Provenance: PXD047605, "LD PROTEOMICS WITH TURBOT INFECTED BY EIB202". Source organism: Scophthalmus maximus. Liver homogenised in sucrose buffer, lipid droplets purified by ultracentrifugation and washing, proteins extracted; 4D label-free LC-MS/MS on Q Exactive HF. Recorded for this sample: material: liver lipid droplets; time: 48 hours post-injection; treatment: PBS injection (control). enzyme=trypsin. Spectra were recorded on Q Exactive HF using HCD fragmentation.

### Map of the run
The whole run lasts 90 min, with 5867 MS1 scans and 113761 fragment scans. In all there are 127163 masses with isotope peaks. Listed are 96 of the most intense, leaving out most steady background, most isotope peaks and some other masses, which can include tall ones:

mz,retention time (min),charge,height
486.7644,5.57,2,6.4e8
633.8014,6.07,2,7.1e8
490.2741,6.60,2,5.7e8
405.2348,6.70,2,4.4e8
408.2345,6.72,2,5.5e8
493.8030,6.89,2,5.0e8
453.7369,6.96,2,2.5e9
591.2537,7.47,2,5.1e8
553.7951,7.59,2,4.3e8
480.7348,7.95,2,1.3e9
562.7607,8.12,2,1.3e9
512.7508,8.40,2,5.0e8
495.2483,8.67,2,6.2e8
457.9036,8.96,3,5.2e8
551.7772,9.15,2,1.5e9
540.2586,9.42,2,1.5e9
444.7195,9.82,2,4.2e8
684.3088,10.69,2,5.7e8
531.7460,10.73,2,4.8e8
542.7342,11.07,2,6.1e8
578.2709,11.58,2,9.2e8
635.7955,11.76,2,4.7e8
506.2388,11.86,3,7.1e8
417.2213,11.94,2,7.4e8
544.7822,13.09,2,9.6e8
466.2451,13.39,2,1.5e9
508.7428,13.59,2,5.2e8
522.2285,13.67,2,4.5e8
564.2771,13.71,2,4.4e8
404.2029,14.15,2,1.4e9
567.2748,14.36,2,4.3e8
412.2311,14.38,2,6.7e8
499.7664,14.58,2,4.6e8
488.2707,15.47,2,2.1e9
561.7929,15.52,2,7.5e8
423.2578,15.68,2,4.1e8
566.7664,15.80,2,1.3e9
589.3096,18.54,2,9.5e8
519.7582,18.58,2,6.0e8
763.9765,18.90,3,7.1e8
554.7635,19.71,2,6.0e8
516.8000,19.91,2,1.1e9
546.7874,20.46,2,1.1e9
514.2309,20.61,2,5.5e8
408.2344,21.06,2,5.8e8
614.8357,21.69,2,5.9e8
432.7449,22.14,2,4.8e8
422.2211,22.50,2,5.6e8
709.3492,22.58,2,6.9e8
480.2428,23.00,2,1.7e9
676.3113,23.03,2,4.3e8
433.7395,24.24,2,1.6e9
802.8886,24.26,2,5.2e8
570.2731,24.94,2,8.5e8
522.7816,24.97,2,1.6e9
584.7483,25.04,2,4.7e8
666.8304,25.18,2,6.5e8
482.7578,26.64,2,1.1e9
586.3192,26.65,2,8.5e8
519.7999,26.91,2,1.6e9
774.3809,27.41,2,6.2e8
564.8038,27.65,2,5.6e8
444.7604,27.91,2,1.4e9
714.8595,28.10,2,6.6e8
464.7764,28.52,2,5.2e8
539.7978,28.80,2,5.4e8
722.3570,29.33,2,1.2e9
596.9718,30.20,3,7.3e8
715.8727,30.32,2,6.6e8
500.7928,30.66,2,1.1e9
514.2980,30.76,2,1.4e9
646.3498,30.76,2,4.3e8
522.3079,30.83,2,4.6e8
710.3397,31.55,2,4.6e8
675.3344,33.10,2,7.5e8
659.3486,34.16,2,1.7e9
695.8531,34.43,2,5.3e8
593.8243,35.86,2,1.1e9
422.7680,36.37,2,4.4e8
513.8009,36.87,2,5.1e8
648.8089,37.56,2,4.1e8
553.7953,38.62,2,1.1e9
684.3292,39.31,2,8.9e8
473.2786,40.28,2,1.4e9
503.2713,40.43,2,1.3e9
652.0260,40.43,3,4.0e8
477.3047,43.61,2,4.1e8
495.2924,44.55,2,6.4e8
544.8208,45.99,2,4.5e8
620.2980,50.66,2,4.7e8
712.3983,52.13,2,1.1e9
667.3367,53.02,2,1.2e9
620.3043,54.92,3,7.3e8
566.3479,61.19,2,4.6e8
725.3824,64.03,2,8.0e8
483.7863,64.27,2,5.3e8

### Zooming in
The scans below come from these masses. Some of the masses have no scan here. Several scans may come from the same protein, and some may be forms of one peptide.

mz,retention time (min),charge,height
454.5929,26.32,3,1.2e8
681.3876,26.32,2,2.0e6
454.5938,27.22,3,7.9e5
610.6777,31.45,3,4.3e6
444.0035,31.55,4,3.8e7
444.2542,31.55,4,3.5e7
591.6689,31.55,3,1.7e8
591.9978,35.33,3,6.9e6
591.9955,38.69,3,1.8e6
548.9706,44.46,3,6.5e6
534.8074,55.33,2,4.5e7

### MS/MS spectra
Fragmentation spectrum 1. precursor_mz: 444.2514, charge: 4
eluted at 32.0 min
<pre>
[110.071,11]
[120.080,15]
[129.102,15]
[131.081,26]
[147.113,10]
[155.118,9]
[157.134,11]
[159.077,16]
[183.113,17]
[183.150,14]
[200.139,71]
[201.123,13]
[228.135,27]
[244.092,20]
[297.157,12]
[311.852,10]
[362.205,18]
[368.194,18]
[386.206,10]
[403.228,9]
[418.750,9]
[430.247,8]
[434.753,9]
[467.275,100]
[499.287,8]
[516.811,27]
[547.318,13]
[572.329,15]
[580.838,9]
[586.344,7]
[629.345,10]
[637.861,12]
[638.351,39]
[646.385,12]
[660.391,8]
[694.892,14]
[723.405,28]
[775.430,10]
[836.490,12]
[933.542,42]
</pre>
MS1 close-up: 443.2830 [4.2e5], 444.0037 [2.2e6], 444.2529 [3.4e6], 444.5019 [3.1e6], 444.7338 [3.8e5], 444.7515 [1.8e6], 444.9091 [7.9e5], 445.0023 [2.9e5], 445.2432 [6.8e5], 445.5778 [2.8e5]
Identified fragments: y7 2+ 467.275, a2 200.139, y7 933.542, y10 2+ 638.351, y5 723.405, b2 228.135, y8 2+ 516.811, internal-SA-CO 131.081, internal-N(+0.98)Q 244.092, b4-H2O 368.194, y5 2+ 362.205, internal-LS-H2O 183.113, internal-SA 159.077, y1-H2O 129.102, y9-NH3 2+ 572.329, y11 2+ 694.892, internal-LS 201.123, b3-H2O 297.157, y6 836.490, immonium H 110.071, b4 386.206, y1 147.113, y7 3+ 311.852, y9 2+ 580.838, y6 2+ 418.750, b5 499.287, y3 430.247, y4 586.344
Assignment: NLSAIN(+0.98)QVPLHRPWK - highly likely

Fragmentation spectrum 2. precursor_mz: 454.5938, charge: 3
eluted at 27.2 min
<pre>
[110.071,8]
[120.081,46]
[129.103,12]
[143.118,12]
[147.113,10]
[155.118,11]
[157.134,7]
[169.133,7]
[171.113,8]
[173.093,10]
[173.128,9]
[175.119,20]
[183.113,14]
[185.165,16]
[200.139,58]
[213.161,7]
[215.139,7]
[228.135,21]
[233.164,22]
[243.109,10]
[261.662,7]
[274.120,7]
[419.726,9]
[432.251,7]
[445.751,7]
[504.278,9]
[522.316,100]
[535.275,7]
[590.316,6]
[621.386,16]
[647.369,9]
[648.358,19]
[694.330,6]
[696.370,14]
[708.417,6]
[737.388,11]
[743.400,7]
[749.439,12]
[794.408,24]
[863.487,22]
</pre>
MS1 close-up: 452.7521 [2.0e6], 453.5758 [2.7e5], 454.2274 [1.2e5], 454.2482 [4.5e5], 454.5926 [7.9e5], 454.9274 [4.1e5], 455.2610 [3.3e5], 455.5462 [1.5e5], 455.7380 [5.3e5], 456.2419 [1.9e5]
Identified fragments: y4 522.316, a2 200.139, y7 863.487, b2 228.135, y1 175.119, y5 621.386, y6 749.439, internal-NQ 243.109, immonium H 110.071, y7 2+ 432.251, y4 2+ 261.662
Assignment: NLSAINQVPLHR - almost certain

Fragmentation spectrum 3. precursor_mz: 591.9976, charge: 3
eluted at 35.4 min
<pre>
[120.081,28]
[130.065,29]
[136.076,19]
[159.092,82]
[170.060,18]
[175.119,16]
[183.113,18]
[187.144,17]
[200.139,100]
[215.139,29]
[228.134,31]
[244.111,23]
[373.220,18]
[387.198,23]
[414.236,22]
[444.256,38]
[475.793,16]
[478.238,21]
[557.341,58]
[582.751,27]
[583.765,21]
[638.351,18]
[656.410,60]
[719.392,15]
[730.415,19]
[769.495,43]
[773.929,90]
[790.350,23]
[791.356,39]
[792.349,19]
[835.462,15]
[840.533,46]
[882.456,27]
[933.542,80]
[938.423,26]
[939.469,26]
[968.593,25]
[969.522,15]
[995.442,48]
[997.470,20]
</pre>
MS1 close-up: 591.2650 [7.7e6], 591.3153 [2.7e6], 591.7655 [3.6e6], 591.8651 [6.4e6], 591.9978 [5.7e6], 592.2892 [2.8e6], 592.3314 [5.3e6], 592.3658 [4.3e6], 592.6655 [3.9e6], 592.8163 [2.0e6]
The same neutral mass as scan 1, in a different charge state, but 3 min later. Recurring here: that scan's b2, y7 and y10 2+.
Identified fragments: a2 200.139, y13 2+ 773.929, immonium W 159.092, y7 933.542, b2 228.134, y12 2+ 730.415, y10 2+ 638.351
Assignment: NLSAIN(+0.98)QVPLHRPWK - about even

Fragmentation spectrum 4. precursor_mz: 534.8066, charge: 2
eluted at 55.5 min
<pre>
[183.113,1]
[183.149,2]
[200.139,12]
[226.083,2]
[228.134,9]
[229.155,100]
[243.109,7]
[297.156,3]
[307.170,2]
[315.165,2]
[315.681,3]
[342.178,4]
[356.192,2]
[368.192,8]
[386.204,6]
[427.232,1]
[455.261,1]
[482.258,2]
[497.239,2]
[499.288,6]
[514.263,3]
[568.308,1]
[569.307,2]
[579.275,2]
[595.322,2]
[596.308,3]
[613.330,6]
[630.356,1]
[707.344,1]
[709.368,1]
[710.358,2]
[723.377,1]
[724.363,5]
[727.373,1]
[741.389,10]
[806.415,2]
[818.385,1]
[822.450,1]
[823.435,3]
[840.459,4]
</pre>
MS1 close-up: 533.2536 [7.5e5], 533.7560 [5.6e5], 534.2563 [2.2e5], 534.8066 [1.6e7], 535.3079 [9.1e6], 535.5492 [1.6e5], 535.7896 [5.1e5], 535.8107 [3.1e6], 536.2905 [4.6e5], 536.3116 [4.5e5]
Compared with scan 1, the neutral mass is about 705.38 Da lighter. Recurring here: scan 1's b2, b4 and b5.
Identified fragments: y2 229.155, a2 200.139, b7 741.389, b2 228.134, b4-H2O 368.192, internal-NQ 243.109, b5 499.288, b4 386.204, b6 613.330, b7-NH3 724.363, internal-NQV 342.178, b8 840.459, b6-NH3 596.308, b8-NH3 823.435, b3-H2O 297.156, internal-INQ 356.192, b5-NH3 482.258, b6-H2O 595.322, b3 315.165, b7-H2O 723.377, internal-AINQ 427.232, b8-H2O 822.450, internal-INQV 455.261
Assignment: NLSAINQVPL - almost certain

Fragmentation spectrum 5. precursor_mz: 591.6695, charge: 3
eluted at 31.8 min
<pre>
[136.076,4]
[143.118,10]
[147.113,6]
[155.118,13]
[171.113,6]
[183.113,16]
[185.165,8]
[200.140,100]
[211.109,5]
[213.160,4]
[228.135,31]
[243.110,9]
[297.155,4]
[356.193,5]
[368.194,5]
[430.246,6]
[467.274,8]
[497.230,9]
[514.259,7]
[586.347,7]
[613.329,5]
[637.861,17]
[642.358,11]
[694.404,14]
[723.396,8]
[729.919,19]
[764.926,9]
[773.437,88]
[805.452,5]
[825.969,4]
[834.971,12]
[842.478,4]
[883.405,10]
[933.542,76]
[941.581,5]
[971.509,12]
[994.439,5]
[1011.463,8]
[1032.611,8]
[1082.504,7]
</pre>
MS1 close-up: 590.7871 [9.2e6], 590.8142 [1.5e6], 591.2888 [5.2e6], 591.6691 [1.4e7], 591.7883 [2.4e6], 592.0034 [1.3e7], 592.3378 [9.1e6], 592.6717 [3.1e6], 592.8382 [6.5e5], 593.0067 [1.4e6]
Compared with scan 1, the neutral mass is about 0.99 Da lighter. The peaks in common include that scan's b2, y1, y3, y4, y7 and y7 2+. Moved by the same mass, divided by the ion's charge: that scan's y10 2+ to 637.861, y11 2+ to 694.404.
Identified fragments: a2 200.140, y13 2+ 773.437, y7 933.542, b2 228.135, y12 2+ 729.919, y10 2+ 637.861, y11 2+ 694.404, y13-NH3 2+ 764.926, internal-NQ 243.110, y7 2+ 467.274, y8 1032.611, y4 586.347, y3 430.246, y1 147.113, b6 613.329, b4-H2O 368.194, b2-NH3 211.109, internal-INQ 356.193, b3-H2O 297.155
Assignment: NLSAINQVPLHRPWK - almost certain

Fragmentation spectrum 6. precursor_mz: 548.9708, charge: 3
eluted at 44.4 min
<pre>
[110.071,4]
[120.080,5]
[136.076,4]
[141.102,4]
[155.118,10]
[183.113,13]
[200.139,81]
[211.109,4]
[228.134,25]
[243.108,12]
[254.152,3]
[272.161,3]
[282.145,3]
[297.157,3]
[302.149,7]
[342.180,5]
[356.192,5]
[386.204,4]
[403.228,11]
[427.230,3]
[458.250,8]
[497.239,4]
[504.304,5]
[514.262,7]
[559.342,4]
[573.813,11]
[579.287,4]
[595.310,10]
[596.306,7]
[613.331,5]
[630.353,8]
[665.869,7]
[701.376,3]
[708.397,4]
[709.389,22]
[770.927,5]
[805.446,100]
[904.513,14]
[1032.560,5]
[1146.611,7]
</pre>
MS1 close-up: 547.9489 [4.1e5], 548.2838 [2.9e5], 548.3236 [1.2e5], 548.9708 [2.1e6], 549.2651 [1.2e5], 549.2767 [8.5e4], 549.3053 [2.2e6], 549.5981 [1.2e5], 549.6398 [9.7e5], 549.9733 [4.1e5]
Against scan 5, the neutral mass is about 128.10 Da lighter. Recurring here: scan 5's b2 and b6. Shifted by that mass, divided by the ion's charge: that scan's y3 to 302.149 (y2 here), y4 to 458.250 (y3 here), y7 to 805.446 (y6 here), y7 2+ to 403.228 (y6 2+ here), y8 to 904.513 (y7 here).
Identified fragments: y6 805.446, a2 200.139, b2 228.134, y12 2+ 709.389, y7 904.513, internal-NQ 243.108, y9 2+ 573.813, y6 2+ 403.228, y4 595.310, y10 2+ 630.353, y3 458.250, y2 302.149, y9 1146.611, b6-NH3 596.306, y11 2+ 665.869, b6 613.331, internal-INQ 356.192, y8 1032.560, internal-NQV 342.180, internal-PLHR 504.304, b4 386.204, immonium H 110.071, y5 708.397, b2-NH3 211.109, internal-LSA 272.161, internal-AINQ 427.230, b3-H2O 297.157, internal-LSA-H2O 254.152
Assignment: NLSAINQVPLHRPW - almost certain

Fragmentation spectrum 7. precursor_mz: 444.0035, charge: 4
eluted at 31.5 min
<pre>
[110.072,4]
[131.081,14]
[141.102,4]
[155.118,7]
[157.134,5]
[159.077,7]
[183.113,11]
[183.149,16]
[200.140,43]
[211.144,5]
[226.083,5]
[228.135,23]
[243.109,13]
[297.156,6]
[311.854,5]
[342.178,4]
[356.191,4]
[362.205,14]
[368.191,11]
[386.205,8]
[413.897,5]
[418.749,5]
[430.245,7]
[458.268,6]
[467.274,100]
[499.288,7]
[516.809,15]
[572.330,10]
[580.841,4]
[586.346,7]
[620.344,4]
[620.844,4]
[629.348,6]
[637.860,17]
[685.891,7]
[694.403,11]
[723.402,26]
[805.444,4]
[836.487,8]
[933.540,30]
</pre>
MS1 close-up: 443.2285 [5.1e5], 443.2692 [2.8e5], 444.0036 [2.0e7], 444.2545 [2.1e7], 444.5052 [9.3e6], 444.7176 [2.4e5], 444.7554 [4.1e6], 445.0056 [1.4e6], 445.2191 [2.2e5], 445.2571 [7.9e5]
Same neutral mass as scan 5, in a different charge state and at about the same time. The peaks in common include scan 5's b2, y3, y4, y7, y7 2+, y10 2+ and y11 2+.
Identified fragments: y7 2+ 467.274, a2 200.140, y7 933.540, y5 723.402, b2 228.135, y10 2+ 637.860, internal-PL-CO 183.149, y8 2+ 516.809, y5 2+ 362.205, internal-SA-CO 131.081, internal-NQ 243.109, y11 2+ 694.403, b4-H2O 368.191, y9-NH3 2+ 572.330, y6 836.487, b4 386.205, y11-NH3 2+ 685.891, y4 586.346, y3 430.245, internal-SA 159.077, b5 499.288, b3-H2O 297.156, y10-NH3 2+ 629.348, y6 2+ 418.749, internal-PL 211.144, y7 3+ 311.854, internal-NQV 342.178, immonium H 110.072, internal-INQ 356.191, y9 2+ 580.841
Assignment: NLSAINQVPLHRPWK - almost certain

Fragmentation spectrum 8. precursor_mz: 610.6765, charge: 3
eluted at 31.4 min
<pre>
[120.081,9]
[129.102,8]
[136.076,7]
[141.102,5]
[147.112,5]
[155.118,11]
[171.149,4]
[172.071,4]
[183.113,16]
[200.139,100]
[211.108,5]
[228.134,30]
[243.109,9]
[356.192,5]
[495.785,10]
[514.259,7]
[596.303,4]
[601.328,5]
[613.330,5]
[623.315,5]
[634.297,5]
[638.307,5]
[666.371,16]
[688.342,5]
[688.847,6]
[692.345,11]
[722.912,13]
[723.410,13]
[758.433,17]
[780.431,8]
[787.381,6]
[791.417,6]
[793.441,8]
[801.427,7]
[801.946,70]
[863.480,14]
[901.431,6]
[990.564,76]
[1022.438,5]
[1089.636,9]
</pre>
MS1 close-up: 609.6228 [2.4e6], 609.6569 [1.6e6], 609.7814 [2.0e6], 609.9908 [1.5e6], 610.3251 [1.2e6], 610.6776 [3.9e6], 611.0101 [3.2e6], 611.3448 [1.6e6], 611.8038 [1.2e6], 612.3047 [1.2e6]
Relative to scan 5, this peptide measures about 57.02 Da heavier. The peaks in common include that scan's b2, b6 and y1. Moved by the same mass, divided by the ion's charge: that scan's y7 to 990.564, y7 2+ to 495.785, y8 to 1089.636, y10 2+ to 666.371, y11 2+ to 722.912.
Identified fragments: a2 200.139, y7 990.564, y13 2+ 801.946, b2 228.134, y12 2+ 758.433, y10 2+ 666.371, y11 2+ M+1 723.410, y11 2+ 722.912, y7 2+ 495.785, internal-NQ 243.109, y8 1089.636, y1-H2O 129.102, y13-NH3 2+ 793.441, y5 780.431, y1 147.112, internal-INQ 356.192, b6 613.330, b2-NH3 211.108, b6-NH3 596.303
Assignment: NLSAINQVPLH(+57.02)RPWK - more likely than not

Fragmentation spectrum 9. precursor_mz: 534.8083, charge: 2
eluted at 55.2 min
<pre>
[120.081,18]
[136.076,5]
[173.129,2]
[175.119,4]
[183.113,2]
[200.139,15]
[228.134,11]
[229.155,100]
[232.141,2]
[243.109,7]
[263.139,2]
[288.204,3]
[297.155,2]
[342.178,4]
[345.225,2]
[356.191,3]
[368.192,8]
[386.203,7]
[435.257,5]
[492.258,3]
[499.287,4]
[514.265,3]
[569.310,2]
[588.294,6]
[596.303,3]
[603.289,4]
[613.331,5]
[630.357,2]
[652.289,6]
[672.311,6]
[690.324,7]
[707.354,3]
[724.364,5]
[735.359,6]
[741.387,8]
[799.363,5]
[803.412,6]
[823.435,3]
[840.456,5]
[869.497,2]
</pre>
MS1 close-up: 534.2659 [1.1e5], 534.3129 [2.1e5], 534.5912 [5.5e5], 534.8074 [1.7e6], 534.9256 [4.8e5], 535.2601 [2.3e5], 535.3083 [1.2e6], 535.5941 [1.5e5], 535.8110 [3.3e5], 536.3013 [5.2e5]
The same precursor as scan 4 and at about the same time. Recurring here: scan 4's b2, b4, b5, b6, b7, b8 and y2.
Identified fragments: y2 229.155, a2 200.139, b2 228.134, b4-H2O 368.192, b7 741.387, internal-NQ 243.109, b4 386.203, b7-NH3 724.364, b6 613.331, b8 840.456, b5 499.287, internal-NQV 342.178, b6-NH3 596.303, b8-NH3 823.435, internal-INQ 356.191, b3-H2O 297.155
Assignment: NLSAINQVPL - almost certain

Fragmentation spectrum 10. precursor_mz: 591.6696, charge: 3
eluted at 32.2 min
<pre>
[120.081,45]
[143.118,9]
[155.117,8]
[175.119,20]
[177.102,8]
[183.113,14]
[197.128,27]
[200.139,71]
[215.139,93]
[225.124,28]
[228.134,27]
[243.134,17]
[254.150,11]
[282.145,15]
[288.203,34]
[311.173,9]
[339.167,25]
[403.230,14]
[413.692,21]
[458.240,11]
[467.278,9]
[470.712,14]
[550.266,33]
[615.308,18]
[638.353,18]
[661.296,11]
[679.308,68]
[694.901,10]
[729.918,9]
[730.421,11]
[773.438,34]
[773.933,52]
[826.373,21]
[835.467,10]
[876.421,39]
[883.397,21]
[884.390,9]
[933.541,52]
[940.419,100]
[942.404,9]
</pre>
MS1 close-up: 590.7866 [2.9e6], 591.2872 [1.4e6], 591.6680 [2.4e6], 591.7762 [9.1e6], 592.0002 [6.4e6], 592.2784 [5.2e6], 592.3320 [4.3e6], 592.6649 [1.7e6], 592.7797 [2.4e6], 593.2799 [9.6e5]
Same precursor as scan 5 and at about the same time. Recurring here: that scan's b2, y7, y7 2+, y12 2+ and y13 2+.
Identified fragments: a2 200.139, y7 933.541, y13 2+ 773.438, b2 228.134, y12 2+ M+1 730.421, y12 2+ 729.918, y7 2+ 467.278
Assignment: NLSAINQVPLHRPWK - about even
Probable second peptide in the scan: ELGGFEM(+15.99)DLR (2+, m/z 591.78): y1 175.119, b2 243.134, y2 288.203, y3 403.230, y4 550.266, y5 679.308, y6 826.373, y7 883.397, y8 940.419

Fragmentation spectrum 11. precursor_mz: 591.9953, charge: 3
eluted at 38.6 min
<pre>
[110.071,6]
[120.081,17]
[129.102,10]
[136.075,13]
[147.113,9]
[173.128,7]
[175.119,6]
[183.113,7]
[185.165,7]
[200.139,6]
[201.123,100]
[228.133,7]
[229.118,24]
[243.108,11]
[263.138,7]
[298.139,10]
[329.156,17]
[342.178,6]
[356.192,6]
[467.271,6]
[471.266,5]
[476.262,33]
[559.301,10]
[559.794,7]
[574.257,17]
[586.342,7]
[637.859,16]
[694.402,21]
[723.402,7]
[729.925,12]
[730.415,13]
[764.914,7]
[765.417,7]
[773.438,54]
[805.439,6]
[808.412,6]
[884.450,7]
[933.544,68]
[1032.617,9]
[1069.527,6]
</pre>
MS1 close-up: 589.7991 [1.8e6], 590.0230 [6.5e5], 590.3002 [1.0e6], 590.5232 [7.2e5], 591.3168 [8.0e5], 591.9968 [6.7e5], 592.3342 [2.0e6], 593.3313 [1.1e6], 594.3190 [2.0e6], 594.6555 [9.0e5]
Same neutral mass as scan 1, at another charge, but 7 min later. A modification may sit on another residue here, which would move the fragments between the two sites. Shared peaks include scan 1's y1, y4, y5, y7 and y7 2+.
Identified fragments: a2 201.123, y7 933.544, y13 2+ 773.438, b2 229.118, y11 2+ 694.402, y10 2+ 637.859, y12 2+ 729.925, internal-NQ 243.108, y1-H2O 129.102, b3-H2O 298.139, y8 1032.617, y1 147.113, internal-IN 228.133, y4 586.342, y5 723.402, immonium H 110.071, internal-IN-CO 200.139, internal-INQ 356.192, y7 2+ 467.271, b14-H2O 2+ 805.439, internal-NQV 342.178
Assignment: N(+0.98)LSAINQVPLHRPWK - highly likely

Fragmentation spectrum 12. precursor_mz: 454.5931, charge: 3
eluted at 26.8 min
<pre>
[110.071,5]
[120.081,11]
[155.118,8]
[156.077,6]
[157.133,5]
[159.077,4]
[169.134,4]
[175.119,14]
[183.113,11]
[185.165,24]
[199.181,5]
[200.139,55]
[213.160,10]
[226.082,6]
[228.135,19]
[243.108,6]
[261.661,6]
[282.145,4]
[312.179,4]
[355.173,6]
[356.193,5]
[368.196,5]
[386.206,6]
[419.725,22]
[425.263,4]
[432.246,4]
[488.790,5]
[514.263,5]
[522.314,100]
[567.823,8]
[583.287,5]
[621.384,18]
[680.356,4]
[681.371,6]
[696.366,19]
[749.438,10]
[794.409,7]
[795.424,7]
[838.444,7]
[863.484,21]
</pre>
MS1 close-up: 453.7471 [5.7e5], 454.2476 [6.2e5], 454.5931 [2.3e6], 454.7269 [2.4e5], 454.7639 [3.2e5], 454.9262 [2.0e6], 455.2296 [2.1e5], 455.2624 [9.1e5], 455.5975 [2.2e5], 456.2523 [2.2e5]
The same precursor as scan 2 and at about the same time. The peaks in common include that scan's b2, y1, y4, y4 2+, y5, y6, y7 and y7 2+.
Identified fragments: y4 522.314, a2 200.139, y7 863.484, b2 228.135, y5 621.384, y1 175.119, y6 749.438, y10 2+ 567.823, internal-NQ 243.108, y4 2+ 261.661, b4 386.206, immonium H 110.071, y8 2+ 488.790, internal-INQ 356.193, b4-H2O 368.196, y2 312.179, y3 425.263, internal-SA 159.077, y7 2+ 432.246
Assignment: NLSAINQVPLHR - almost certain

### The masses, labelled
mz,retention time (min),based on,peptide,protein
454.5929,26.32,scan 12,NLSAINQVPLHR,Fructose-bisphosphate aldolase (A0A6A4T4X9)
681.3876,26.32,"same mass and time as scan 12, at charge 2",NLSAINQVPLHR,Fructose-bisphosphate aldolase (A0A6A4T4X9)
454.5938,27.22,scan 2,NLSAINQVPLHR,Fructose-bisphosphate aldolase (A0A6A4T4X9)
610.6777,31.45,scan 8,NLSAINQVPLH(+57.02)RPWK (uncertain),"Fructose-bisphosphate aldolase (A0A6A4T4X9), if the peptide is right"
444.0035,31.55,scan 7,NLSAINQVPLHRPWK,Fructose-bisphosphate aldolase (A0A6A4T4X9)
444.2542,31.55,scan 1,NLSAIN(+0.98)QVPLHRPWK,Fructose-bisphosphate aldolase (A0A6A4T4X9)
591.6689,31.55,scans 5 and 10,NLSAINQVPLHRPWK,Fructose-bisphosphate aldolase (A0A6A4T4X9)
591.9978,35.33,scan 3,NLSAIN(+0.98)QVPLHRPWK (uncertain),"Fructose-bisphosphate aldolase (A0A6A4T4X9), if the peptide is right"
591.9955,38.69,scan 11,N(+0.98)LSAINQVPLHRPWK,Fructose-bisphosphate aldolase (A0A6A4T4X9)
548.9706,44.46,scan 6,NLSAINQVPLHRPW,Fructose-bisphosphate aldolase (A0A6A4T4X9)
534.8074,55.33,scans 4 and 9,NLSAINQVPL,Fructose-bisphosphate aldolase (A0A6A4T4X9)

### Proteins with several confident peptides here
- Scans 1, 2, 4, 5, 6, 7, 9, 11 and 12: 4 peptides of Fructose-bisphosphate aldolase (F2P81_007623, A0A6A4T4X9). These scans cover residues 307-321 of its 388 residues. Scans 3, 8 and 10 may belong here too.